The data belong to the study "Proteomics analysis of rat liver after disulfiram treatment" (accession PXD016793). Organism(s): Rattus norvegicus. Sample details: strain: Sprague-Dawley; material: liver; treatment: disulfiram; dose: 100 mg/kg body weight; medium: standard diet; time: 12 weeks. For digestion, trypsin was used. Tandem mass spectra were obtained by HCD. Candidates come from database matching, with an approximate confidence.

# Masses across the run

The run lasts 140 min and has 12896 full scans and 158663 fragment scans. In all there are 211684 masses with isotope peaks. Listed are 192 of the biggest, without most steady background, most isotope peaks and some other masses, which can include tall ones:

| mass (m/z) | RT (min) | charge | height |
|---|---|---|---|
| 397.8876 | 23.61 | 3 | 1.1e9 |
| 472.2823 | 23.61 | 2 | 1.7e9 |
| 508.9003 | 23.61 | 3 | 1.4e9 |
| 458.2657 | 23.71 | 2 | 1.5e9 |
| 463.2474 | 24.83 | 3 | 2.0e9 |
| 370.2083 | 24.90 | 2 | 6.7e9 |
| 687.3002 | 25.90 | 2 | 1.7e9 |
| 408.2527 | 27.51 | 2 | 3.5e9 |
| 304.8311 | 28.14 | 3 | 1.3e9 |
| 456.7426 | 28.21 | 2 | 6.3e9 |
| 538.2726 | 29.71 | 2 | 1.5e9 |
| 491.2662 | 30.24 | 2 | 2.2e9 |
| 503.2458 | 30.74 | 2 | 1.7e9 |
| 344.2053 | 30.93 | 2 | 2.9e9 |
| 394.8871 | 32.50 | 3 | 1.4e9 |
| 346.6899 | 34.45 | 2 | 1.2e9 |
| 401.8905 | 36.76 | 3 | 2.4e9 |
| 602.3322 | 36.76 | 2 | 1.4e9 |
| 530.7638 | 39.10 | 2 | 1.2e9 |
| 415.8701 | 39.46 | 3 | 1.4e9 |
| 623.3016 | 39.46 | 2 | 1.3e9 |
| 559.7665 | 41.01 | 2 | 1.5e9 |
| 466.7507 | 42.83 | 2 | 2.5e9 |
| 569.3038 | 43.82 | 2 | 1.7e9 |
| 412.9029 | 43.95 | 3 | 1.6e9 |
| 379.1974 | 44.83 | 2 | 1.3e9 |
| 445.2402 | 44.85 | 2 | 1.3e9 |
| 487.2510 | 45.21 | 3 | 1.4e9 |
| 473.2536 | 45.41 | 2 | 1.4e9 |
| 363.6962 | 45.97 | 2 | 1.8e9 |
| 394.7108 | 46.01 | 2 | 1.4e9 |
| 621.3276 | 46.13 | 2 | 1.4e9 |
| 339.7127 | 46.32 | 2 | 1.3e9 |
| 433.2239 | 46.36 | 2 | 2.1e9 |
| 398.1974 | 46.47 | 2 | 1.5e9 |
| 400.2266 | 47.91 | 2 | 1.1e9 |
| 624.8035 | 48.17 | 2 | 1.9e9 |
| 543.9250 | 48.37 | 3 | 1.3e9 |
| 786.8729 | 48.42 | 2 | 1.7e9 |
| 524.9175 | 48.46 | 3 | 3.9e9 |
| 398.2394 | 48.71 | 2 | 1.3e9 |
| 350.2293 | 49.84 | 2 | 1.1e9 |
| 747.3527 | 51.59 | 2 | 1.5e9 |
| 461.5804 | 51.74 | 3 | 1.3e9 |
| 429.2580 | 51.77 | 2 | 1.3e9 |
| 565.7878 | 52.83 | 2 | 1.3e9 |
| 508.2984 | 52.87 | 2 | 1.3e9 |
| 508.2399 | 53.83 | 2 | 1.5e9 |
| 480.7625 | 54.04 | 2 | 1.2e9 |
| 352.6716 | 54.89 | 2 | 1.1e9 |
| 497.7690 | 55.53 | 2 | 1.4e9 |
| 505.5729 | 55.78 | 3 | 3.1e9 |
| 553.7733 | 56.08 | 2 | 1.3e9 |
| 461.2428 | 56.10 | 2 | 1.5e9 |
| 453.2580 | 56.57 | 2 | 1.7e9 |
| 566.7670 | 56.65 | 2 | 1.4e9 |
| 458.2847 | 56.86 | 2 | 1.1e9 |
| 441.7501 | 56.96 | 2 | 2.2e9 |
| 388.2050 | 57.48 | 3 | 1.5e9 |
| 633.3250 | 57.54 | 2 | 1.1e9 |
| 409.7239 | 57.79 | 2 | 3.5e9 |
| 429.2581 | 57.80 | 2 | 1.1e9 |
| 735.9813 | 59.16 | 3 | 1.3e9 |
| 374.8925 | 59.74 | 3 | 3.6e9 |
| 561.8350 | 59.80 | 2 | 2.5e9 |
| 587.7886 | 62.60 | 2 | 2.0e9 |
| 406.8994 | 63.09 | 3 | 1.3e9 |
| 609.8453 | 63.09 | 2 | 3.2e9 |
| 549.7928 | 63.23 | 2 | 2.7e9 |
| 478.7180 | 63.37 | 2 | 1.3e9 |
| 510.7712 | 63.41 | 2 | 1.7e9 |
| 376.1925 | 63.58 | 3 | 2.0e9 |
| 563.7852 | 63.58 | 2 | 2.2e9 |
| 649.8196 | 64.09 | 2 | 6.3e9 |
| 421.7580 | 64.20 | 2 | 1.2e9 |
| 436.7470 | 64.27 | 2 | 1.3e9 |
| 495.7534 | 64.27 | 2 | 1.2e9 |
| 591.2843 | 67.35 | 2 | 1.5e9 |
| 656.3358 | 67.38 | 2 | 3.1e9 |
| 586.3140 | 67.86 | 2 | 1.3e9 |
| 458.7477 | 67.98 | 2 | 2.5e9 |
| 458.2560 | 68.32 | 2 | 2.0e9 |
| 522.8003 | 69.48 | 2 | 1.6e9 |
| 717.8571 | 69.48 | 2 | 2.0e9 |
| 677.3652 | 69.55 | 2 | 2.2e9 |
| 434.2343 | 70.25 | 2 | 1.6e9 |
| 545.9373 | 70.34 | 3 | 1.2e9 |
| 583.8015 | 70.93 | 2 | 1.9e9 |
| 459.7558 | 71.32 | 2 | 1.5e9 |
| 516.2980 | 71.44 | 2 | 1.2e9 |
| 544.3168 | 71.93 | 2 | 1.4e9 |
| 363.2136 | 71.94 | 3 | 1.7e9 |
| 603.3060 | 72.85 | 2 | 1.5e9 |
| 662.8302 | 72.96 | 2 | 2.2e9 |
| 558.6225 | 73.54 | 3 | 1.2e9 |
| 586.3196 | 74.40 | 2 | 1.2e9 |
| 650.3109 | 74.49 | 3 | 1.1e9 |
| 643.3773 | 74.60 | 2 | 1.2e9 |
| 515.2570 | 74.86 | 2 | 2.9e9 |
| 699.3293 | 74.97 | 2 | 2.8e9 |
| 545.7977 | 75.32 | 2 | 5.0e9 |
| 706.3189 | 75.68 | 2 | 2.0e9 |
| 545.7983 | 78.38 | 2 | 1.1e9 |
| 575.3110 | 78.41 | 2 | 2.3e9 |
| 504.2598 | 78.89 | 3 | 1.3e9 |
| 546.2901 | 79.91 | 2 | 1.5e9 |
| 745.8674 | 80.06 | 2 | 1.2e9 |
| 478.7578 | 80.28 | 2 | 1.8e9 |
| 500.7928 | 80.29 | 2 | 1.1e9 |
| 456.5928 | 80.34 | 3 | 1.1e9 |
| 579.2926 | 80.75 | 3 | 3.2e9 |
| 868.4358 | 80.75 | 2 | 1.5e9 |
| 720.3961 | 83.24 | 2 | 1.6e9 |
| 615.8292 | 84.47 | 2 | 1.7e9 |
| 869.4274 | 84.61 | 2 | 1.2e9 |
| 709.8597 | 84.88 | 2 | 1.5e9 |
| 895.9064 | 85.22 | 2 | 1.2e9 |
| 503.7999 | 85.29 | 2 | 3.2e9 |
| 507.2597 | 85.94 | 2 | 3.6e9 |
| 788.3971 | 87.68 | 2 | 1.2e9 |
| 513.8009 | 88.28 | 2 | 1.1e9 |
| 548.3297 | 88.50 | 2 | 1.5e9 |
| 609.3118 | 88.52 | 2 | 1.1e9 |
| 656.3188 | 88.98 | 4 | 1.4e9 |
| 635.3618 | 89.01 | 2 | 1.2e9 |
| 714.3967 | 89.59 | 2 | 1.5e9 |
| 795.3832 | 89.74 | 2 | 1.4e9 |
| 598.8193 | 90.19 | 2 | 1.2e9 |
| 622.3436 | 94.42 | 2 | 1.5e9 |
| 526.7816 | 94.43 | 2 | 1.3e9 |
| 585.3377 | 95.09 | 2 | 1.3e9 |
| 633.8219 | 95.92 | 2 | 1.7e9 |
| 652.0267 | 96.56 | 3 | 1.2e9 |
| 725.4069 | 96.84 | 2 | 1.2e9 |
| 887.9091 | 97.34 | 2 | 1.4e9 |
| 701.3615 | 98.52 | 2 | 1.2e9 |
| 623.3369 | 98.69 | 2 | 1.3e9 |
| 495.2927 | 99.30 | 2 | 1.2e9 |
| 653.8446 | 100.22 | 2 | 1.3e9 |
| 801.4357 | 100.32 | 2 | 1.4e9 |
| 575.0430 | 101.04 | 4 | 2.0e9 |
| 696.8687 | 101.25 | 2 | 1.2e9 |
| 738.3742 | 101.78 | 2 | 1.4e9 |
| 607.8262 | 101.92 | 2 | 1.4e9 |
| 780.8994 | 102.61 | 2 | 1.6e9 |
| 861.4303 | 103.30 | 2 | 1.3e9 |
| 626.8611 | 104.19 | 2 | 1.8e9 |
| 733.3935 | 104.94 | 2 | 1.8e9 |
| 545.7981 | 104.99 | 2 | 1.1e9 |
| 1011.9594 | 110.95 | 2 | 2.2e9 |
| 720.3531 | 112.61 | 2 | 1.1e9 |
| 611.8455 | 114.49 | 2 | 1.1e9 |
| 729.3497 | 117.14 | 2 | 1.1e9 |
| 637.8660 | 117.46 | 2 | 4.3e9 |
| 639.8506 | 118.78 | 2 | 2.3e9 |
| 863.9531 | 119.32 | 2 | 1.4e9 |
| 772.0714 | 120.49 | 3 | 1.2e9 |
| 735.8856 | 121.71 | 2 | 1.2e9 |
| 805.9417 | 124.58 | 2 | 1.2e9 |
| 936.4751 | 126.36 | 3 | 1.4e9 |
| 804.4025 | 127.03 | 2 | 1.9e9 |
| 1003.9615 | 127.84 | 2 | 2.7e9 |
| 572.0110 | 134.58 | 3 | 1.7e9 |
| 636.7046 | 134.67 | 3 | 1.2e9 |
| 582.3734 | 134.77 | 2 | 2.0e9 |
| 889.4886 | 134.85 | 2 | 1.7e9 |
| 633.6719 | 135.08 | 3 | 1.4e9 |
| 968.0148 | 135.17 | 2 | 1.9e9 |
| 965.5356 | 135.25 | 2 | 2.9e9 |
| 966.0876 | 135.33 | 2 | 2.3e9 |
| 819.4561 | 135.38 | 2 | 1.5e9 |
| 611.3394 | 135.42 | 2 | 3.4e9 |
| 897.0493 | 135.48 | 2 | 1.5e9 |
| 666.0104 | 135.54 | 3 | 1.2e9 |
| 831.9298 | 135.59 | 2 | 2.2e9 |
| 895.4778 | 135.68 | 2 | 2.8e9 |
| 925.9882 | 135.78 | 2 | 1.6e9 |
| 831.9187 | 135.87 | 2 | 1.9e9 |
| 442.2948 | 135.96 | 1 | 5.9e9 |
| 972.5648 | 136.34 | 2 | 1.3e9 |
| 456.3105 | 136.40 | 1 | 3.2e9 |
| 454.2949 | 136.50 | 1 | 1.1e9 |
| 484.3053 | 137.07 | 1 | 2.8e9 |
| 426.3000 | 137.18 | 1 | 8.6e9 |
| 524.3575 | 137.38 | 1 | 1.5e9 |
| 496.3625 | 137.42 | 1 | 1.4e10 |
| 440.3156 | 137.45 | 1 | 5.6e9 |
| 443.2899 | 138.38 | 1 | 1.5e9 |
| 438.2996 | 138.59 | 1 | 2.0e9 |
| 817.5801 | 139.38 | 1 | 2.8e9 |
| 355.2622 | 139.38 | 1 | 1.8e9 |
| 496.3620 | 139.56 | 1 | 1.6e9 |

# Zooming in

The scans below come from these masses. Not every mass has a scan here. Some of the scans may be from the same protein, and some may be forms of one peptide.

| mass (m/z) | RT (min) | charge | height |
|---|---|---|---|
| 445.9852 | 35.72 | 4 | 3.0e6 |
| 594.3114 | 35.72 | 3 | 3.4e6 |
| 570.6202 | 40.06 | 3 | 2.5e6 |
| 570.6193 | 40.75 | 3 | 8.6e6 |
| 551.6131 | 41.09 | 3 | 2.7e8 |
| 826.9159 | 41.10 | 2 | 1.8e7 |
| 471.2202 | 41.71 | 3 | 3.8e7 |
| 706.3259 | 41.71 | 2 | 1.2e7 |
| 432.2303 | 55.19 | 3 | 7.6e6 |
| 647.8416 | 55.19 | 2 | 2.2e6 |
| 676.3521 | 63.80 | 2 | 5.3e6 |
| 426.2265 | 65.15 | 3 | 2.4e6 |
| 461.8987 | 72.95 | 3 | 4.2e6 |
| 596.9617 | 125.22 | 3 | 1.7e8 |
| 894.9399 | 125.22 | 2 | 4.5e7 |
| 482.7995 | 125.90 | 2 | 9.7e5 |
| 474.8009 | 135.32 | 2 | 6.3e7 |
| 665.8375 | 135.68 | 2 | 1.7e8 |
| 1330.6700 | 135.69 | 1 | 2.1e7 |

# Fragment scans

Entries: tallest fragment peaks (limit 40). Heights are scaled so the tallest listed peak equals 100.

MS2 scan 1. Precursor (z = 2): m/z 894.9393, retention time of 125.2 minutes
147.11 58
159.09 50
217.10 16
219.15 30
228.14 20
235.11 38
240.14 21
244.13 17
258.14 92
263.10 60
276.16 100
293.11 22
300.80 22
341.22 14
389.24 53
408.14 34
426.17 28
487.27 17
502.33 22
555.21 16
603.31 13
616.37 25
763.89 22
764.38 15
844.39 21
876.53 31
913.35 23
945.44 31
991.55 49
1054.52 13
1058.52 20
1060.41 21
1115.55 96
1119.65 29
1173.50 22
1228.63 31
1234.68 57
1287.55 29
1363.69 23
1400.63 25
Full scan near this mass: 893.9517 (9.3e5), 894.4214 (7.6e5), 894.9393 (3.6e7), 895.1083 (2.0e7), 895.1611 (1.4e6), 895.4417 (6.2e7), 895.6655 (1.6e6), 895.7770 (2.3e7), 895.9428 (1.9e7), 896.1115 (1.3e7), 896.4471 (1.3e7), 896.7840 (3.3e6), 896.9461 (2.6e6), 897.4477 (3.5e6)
Assignment: FDYEDKDFLNLIEK (firm)
Fragment matches:
| m/z | ion |
|---|---|
| 276.16 | y2 |
| 258.14 | y2-H2O |
| 263.10 | b2 |
| 147.11 | y1 |
| 1234.68 | y10 |
| 389.24 | y3 |
| 991.55 | y8 |
| 235.11 | a2 |
| 408.14 | int DYE |
| 876.53 | y7 |
| 1119.65 | y9 |
| 1287.55 | b10 |
| 426.17 | b3 |
| 1400.63 | b11 |
| 616.37 | y5 |
| 1363.69 | y11 |
| 913.35 | b7 |
| 763.89 | y12++ |
| 502.33 | y4 |
| 293.11 | int YE |
| 1173.50 | b9 |
| 1060.41 | b8 |
| 228.14 | int LN |
| 487.27 | y8-H2O++ |
| 244.13 | int DK |
| 555.21 | b4 |
| 341.22 | int LNL |

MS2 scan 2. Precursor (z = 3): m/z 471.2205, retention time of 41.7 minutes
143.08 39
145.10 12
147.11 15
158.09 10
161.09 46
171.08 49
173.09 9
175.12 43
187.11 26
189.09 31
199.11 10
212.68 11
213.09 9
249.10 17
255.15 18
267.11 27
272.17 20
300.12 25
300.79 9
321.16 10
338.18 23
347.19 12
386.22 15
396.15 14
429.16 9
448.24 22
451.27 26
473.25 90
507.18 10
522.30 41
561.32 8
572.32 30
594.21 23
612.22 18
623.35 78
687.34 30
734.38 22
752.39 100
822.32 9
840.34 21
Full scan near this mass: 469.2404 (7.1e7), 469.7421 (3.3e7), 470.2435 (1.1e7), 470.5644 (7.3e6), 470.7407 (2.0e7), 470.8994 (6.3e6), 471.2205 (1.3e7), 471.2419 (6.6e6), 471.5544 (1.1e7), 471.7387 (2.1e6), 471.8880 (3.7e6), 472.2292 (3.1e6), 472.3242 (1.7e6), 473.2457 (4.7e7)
Assignment: EHEESLDVSNPR (firm)
Fragment matches:
| m/z | ion |
|---|---|
| 473.25 | y4 |
| 175.12 | y1 |
| 687.34 | y6 |
| 572.32 | y5 |
| 267.11 | b2 |
| 594.21 | b5-H2O |
| 840.34 | b7 |
| 272.17 | y2 |
| 612.22 | b5 |
| 255.15 | y2-NH3 |
| 249.10 | b2-H2O |
| 386.22 | y3 |
| 396.15 | b3 |
| 158.09 | y1-NH3 |
| 507.18 | b4-H2O |
| 822.32 | b7-H2O |

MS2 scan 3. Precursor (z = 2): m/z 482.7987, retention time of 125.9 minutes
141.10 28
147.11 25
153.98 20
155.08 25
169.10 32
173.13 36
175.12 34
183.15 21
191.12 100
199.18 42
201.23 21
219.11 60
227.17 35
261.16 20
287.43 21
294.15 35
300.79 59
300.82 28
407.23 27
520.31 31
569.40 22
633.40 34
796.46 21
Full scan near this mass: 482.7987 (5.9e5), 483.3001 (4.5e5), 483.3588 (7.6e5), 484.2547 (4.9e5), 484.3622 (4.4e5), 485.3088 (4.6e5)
Assignment: FALLLLM[Oxidation]K (firm)
Fragment matches:
| m/z | ion |
|---|---|
| 191.12 | a2 |
| 219.11 | b2 |
| 199.18 | int LL-CO |
| 294.15 | y2 |
| 227.17 | int LL |
| 633.40 | y5 |
| 520.31 | y4 |
| 407.23 | y3 |
| 147.11 | y1 |

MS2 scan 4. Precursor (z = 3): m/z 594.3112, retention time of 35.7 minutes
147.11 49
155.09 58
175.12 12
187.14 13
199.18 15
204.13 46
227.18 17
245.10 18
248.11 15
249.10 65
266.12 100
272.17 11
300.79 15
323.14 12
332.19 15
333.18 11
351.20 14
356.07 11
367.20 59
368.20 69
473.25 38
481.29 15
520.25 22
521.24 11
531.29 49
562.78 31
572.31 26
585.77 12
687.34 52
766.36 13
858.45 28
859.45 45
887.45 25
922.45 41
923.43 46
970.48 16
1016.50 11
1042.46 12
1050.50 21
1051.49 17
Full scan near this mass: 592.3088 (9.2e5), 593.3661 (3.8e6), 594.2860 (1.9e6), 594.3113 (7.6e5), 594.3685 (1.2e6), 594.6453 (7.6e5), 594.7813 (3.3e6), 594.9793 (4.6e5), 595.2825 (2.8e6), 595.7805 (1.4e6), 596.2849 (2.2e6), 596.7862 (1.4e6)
Against scan 2, the neutral mass is about 369.27 Da heavier. The peaks in common include that scan's y1, y2, y4, y5 and y6.
Assignment: KIKEHEESLDVSNPR (firm)
Fragment matches:
| m/z | ion |
|---|---|
| 687.34 | y6 |
| 473.25 | y4 |
| 572.31 | y5 |
| 887.45 | y8 |
| 175.12 | y1 |
| 272.17 | y2 |
| 1016.50 | y9 |

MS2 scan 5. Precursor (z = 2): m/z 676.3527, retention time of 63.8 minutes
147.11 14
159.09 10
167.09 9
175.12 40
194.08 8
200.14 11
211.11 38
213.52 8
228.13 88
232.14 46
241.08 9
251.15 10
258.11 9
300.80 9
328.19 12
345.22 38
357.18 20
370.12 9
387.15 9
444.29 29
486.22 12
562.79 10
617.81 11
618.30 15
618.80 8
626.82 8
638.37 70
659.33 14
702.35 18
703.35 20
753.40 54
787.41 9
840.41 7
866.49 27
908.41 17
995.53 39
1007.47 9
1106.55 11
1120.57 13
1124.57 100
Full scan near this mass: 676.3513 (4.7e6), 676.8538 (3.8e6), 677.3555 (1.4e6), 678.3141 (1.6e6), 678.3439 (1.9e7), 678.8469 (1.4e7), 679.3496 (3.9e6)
Assignment: VQEEIDH[Carbamidomethyl]VIGR (fair)
Fragment matches:
| m/z | ion |
|---|---|
| 1124.57 | y9 |
| 228.13 | b2 |
| 638.37 | y5 |
| 753.40 | y6 |
| 232.14 | y2 |
| 175.12 | y1 |
| 995.53 | y8 |
| 211.11 | b2-NH3 |
| 345.22 | y3 |
| 444.29 | y4 |
| 866.49 | y7 |
| 357.18 | b3 |
| 908.41 | b7 |
| 618.30 | y10-NH3++ |
| 1120.57 | b9 |
| 486.22 | b4 |
| 1106.55 | y9-H2O |
| 617.81 | y10-H2O++ |
| 200.14 | a2 |
| 562.79 | y9++ |
| 1007.47 | b8 |
| 258.11 | int QE |
| 387.15 | int QEE |
| 626.82 | y10++ |

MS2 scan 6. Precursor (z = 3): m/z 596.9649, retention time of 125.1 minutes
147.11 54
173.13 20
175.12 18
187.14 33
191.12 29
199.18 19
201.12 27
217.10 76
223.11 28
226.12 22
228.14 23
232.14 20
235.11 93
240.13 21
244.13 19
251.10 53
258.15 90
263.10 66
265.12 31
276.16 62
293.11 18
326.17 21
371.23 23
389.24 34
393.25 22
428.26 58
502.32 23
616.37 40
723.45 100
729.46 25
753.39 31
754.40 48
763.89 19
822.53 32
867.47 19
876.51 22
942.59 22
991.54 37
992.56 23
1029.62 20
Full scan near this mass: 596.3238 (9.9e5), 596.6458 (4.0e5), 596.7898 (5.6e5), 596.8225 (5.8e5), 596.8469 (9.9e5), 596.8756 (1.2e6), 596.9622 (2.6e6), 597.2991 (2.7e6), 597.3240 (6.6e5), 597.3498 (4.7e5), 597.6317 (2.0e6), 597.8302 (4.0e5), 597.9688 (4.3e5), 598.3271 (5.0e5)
The same neutral mass as scan 1, in a different charge state and at about the same time. Shared peaks include that scan's b2, y1, y2, y3, y4, y5, y8 and y12++.
Assignment: FDYEDKDFLNLIEK (good)
Fragment matches:
| m/z | ion |
|---|---|
| 235.11 | a2 |
| 258.15 | y2-H2O |
| 263.10 | b2 |
| 276.16 | y2 |
| 147.11 | y1 |
| 616.37 | y5 |
| 991.54 | y8 |
| 389.24 | y3 |
| 265.12 | int YE-CO |
| 729.46 | y6 |
| 228.14 | int LN |
| 502.32 | y4 |
| 371.23 | y3-H2O |
| 763.89 | y12++ |
| 244.13 | int DK |
| 293.11 | int YE |

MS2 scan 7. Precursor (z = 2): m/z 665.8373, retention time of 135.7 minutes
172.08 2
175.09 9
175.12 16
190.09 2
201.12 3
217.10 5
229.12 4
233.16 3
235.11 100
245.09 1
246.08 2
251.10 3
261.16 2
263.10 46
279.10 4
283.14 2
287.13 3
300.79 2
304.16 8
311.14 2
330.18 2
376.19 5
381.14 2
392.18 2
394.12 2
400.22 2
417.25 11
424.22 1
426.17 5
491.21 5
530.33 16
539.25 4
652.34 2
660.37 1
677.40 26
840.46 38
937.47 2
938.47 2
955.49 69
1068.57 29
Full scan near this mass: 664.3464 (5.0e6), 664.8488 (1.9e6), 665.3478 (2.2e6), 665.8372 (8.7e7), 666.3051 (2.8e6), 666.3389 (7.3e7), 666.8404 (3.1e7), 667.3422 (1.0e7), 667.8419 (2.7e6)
Assignment: DFIDYFLIER (firm)
Fragment matches:
| m/z | ion |
|---|---|
| 235.11 | a2 |
| 955.49 | y7 |
| 263.10 | b2 |
| 840.46 | y6 |
| 1068.57 | y8 |
| 677.40 | y5 |
| 530.33 | y4 |
| 175.12 | y1 |
| 417.25 | y3 |
| 304.16 | y2 |
| 376.19 | b3 |
| 426.17 | int DYF |
| 491.21 | b4 |
| 229.12 | int ID |
| 539.25 | int FIDY |
| 279.10 | int DY |
| 233.16 | int FI-CO |
| 201.12 | int ID-CO |
| 251.10 | int DY-CO |
| 287.13 | y2-NH3 |
| 311.14 | int YF |
| 261.16 | int FI |
| 400.22 | y3-NH3 |
| 283.14 | int YF-CO |
| 392.18 | int IDY |
| 938.47 | y7-NH3 |
| 937.47 | y7-H2O |
| 245.09 | b2-H2O |
| 660.37 | y5-NH3 |
| 424.22 | int YFL |

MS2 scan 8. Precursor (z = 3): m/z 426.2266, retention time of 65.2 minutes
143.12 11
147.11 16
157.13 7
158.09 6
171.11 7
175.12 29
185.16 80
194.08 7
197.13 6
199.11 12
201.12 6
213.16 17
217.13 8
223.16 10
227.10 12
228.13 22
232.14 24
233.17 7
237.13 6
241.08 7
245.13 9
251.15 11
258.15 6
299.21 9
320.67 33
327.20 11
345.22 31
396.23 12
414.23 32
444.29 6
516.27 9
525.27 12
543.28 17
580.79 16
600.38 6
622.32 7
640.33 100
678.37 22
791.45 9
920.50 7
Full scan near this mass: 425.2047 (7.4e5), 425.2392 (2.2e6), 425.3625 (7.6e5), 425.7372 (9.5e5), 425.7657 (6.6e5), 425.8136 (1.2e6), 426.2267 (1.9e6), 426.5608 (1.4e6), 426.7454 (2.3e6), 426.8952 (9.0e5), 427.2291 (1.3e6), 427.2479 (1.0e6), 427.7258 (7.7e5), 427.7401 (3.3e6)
Assignment: VQEEID[Dehydrated]HVIGR (good)
Fragment matches:
| m/z | ion |
|---|---|
| 345.22 | y3 |
| 175.12 | y1 |
| 232.14 | y2 |
| 228.13 | b2 |
| 678.37 | y6 |
| 580.79 | y10-NH3++ |
| 525.27 | y9++ |
| 396.23 | y7++ |
| 791.45 | y7 |
| 516.27 | y9-H2O++ |
| 920.50 | y8 |
| 444.29 | y4 |
| 158.09 | y1-NH3 |

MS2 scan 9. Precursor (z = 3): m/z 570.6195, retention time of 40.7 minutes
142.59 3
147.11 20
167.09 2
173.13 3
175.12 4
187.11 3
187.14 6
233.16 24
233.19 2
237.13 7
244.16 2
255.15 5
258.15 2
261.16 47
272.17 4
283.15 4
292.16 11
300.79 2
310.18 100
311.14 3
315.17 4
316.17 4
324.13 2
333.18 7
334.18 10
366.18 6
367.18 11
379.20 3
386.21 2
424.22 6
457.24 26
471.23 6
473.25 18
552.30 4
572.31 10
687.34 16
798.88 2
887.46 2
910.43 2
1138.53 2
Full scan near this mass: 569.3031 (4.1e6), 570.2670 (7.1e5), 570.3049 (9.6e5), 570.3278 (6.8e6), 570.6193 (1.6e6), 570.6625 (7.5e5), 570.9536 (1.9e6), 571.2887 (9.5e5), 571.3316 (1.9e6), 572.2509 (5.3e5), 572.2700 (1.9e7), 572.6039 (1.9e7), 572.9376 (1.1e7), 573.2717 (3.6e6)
Assignment: IKEH[Carbamidomethyl]EESLDVSNPR (speculative) or IK[Carbamidomethyl]EHEESLDVSNPR (speculative)
Fragment matches under the best match:
| m/z | ion |
|---|---|
| 473.25 | y4 |
| 687.34 | y6 |
| 572.31 | y5 |
| 255.15 | y2-NH3 |
| 175.12 | y1 |
| 272.17 | y2 |
| 386.21 | y3 |
| 887.46 | y8 |
| 910.43 | b7 |
| 1138.53 | b9 |
| 798.88 | y13++ |

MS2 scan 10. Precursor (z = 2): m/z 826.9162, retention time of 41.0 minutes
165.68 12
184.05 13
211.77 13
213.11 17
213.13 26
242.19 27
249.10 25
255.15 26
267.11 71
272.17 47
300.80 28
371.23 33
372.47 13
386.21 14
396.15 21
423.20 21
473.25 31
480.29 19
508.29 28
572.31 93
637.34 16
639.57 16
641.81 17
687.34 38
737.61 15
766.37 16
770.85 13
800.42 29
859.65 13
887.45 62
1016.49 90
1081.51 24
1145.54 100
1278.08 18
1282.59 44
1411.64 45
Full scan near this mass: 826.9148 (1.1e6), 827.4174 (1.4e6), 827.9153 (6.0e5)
Relative to scan 4, the neutral mass is about 128.09 Da lighter. The peaks in common include that scan's y2, y4, y5, y6, y8 and y9.
Assignment: IKEHEESLDVSNPR (firm)
Fragment matches:
| m/z | ion |
|---|---|
| 1145.54 | y10 |
| 572.31 | y5 |
| 1016.49 | y9 |
| 267.11 | int EH |
| 887.45 | y8 |
| 272.17 | y2 |
| 1411.64 | y12 |
| 1282.59 | y11 |
| 687.34 | y6 |
| 371.23 | b3 |
| 473.25 | y4 |
| 800.42 | y7 |
| 508.29 | b4 |
| 242.19 | b2 |
| 255.15 | y2-NH3 |
| 249.10 | int EH-H2O |
| 1081.51 | b9 |
| 396.15 | int EHE |
| 480.29 | a4 |
| 641.81 | y11++ |
| 766.37 | b6 |
| 386.21 | y3 |

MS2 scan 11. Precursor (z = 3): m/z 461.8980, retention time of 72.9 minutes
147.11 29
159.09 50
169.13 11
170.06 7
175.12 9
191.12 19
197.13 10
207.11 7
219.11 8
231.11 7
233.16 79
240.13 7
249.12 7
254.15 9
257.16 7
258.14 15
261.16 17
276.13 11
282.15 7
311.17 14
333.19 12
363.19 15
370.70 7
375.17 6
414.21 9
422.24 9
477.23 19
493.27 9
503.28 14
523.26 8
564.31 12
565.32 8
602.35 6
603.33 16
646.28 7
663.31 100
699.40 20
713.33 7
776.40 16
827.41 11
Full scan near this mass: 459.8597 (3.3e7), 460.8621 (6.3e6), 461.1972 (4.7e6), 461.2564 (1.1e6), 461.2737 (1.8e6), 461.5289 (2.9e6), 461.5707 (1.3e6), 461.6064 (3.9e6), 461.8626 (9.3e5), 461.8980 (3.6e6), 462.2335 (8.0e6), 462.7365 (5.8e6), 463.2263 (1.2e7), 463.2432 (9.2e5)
Assignment: GQ[Ammonia-loss]GIAFSHGNVWK (fair)
Fragment matches:
| m/z | ion |
|---|---|
| 159.09 | imm W |
| 147.11 | y1 |
| 603.33 | y5 |
| 333.19 | y2 |
| 827.41 | y7 |
| 414.21 | y7++ |
| 523.26 | y9++ |
| 370.70 | y6++ |
| 282.15 | int Q[Ammonia-loss]GI |

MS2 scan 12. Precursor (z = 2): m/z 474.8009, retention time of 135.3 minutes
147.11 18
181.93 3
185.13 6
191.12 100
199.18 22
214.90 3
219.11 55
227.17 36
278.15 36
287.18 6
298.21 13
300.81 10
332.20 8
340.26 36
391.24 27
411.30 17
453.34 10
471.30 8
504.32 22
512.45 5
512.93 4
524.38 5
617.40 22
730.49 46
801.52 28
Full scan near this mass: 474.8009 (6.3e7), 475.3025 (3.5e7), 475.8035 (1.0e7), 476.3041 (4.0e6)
Against scan 3, the neutral mass is about 16.00 Da lighter. Shared peaks include that scan's b2 and y1. Shifted by that mass: scan 3's y2 to 278.15, y3 to 391.24, y4 to 504.32, y5 to 617.40.
Assignment: FALLLLMK (firm)
Fragment matches:
| m/z | ion |
|---|---|
| 191.12 | a2 |
| 219.11 | b2 |
| 730.49 | y6 |
| 227.17 | int LL |
| 340.26 | int LLL |
| 278.15 | y2 |
| 801.52 | y7 |
| 391.24 | y3 |
| 199.18 | int LL-CO |
| 504.32 | y4 |
| 617.40 | y5 |
| 147.11 | y1 |
| 411.30 | int ALLL |
| 298.21 | int ALL |
| 453.34 | int LLLL |
| 332.20 | b3 |
| 471.30 | int LLLM |
| 185.13 | int AL |

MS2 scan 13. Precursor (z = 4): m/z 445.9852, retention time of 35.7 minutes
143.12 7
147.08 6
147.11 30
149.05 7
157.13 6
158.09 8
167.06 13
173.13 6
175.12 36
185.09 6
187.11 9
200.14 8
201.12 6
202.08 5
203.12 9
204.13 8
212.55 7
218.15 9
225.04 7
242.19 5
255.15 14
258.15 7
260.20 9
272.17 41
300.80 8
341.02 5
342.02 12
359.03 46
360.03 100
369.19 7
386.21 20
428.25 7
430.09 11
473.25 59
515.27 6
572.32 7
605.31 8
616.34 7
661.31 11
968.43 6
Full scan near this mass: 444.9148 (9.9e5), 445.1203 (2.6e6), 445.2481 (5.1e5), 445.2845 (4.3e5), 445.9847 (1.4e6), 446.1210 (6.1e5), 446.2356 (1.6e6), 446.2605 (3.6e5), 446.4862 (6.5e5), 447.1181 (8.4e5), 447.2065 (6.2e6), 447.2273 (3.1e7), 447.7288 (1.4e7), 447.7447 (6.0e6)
Same neutral mass as scan 4, at another charge and at about the same time. Shared peaks include that scan's y1, y2, y4 and y5.
Assignment: KIKEHEESLDVSNPR (good)
Fragment matches:
| m/z | ion |
|---|---|
| 473.25 | y4 |
| 272.17 | y2 |
| 175.12 | y1 |
| 386.21 | y3 |
| 255.15 | y2-NH3 |
| 605.31 | b10++ |
| 158.09 | y1-NH3 |
| 369.19 | y3-NH3 |
| 572.32 | y5 |
| 242.19 | b2 |

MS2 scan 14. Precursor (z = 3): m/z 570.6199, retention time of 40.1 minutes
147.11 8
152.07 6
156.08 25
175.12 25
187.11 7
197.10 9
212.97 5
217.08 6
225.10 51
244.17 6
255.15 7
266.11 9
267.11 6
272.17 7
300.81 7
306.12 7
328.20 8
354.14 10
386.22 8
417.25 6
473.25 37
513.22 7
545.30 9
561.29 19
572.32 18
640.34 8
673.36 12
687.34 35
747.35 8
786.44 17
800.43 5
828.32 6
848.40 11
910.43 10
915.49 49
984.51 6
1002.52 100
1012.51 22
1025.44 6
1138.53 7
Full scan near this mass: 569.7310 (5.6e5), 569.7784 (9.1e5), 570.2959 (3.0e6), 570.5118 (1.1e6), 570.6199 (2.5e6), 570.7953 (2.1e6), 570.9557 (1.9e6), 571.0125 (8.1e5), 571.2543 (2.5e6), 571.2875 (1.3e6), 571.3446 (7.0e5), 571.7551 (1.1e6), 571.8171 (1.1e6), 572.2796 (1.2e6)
Assignment: IKEH[Carbamidomethyl]EESLDVSNPR (speculative) or IK[Carbamidomethyl]EHEESLDVSNPR (speculative) or [Carbamidomethyl]-IKEHEESLDVSNPR (speculative)
Fragment matches under the best match:
| m/z | ion |
|---|---|
| 473.25 | y4 |
| 687.34 | y6 |
| 175.12 | y1 |
| 572.32 | y5 |
| 910.43 | b7 |
| 386.22 | y3 |
| 255.15 | y2-NH3 |
| 1138.53 | b9 |
| 272.17 | y2 |
| 800.43 | y7 |

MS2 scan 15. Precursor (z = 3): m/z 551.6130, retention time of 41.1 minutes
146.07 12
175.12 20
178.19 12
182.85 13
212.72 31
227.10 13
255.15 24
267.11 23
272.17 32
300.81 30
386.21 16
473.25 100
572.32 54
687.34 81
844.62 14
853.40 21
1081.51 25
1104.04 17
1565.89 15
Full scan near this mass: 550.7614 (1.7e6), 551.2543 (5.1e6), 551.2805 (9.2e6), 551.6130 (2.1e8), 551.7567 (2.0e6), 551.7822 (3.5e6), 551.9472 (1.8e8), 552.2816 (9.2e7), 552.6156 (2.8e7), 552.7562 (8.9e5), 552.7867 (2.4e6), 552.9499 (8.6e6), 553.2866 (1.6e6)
Same neutral mass as scan 10, at another charge and at about the same time. The peaks in common include that scan's b9, y2, y3, y4, y5 and y6.
Assignment: IKEHEESLDVSNPR (firm)
Fragment matches:
| m/z | ion |
|---|---|
| 473.25 | y4 |
| 687.34 | y6 |
| 572.32 | y5 |
| 272.17 | y2 |
| 1081.51 | b9 |
| 255.15 | y2-NH3 |
| 267.11 | int EH |
| 853.40 | b7 |
| 175.12 | y1 |
| 386.21 | y3 |

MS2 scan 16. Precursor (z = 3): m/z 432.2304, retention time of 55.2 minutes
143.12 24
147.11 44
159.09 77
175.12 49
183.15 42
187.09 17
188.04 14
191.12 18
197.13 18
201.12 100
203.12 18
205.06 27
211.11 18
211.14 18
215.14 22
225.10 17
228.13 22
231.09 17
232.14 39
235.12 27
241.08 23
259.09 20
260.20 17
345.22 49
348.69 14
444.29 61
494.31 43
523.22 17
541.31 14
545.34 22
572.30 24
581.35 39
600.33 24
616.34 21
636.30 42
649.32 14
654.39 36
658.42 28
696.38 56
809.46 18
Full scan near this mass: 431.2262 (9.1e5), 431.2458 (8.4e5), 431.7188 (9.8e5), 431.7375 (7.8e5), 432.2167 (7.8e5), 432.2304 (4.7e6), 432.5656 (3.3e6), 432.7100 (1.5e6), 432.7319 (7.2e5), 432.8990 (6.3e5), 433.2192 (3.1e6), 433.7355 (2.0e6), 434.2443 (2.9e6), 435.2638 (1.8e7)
Against scan 8, this peptide measures about 18.01 Da heavier. The peaks in common include that scan's b2, y1, y2, y3 and y4. Moved by the same mass: that scan's y6 to 696.38, y7 to 809.46.
Assignment: VQEEIDHVIGR (firm)
Fragment matches:
| m/z | ion |
|---|---|
| 444.29 | y4 |
| 696.38 | y6 |
| 175.12 | y1 |
| 345.22 | y3 |
| 232.14 | y2 |
| 581.35 | y5 |
| 228.13 | b2 |
| 211.11 | b2-NH3 |
| 809.46 | y7 |
| 348.69 | y6++ |

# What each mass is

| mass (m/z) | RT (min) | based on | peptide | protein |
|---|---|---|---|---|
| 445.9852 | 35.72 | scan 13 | KIKEHEESLDVSNPR | Cyp2c13 (or a close relative) |
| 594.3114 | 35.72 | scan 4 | KIKEHEESLDVSNPR | Cyp2c13 (or a close relative) |
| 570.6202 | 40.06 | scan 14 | IKEH[Carbamidomethyl]EESLDVSNPR (only a guess) | Cyp2c13 (or a close relative), if the peptide is right |
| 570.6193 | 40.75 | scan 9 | IKEH[Carbamidomethyl]EESLDVSNPR (only a guess) | Cyp2c13 (or a close relative), if the peptide is right |
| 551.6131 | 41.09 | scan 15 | IKEHEESLDVSNPR | Cyp2c13 (or a close relative) |
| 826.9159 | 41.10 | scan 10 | IKEHEESLDVSNPR | Cyp2c13 (or a close relative) |
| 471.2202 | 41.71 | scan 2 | EHEESLDVSNPR | Cyp2c13 (or a close relative) |
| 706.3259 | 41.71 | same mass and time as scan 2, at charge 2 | EHEESLDVSNPR | Cyp2c13 (or a close relative) |
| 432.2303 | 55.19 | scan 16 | VQEEIDHVIGR | Cyp2c13 (or a close relative) |
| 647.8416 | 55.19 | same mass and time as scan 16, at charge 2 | VQEEIDHVIGR | Cyp2c13 (or a close relative) |
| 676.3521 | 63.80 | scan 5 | VQEEIDH[Carbamidomethyl]VIGR (uncertain) | Cyp2c13 (or a close relative), if the peptide is right |
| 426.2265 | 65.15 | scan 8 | VQEEID[Dehydrated]HVIGR | Cyp2c13 (or a close relative) |
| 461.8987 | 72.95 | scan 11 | GQ[Ammonia-loss]GIAFSHGNVWK (uncertain) | Cyp2c13, if the peptide is right |
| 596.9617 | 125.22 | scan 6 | FDYEDKDFLNLIEK | Cyp2c13 |
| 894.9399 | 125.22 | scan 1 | FDYEDKDFLNLIEK | Cyp2c13 |
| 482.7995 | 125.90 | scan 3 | FALLLLM[Oxidation]K | Cyp2c13 (or a close relative) |
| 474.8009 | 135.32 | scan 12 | FALLLLMK | Cyp2c13 (or a close relative) |
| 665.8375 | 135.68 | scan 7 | DFIDYFLIER | Cyp2c13 |
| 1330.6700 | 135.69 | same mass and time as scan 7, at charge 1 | DFIDYFLIER | Cyp2c13 |

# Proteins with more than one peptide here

- Scans 1, 2, 3, 4, 6, 7, 8, 10, 12, 13, 15 and 16: 7 peptides of Cytochrome P450 2C13, male-specific (Cyp2c13, P20814). These scans cover residues 187-200, 247-271, 308-315 and 323-333 of its 490 residues. 5 of the peptides could also come from a close relative. Scans 5, 9, 11 and 14 may belong here too.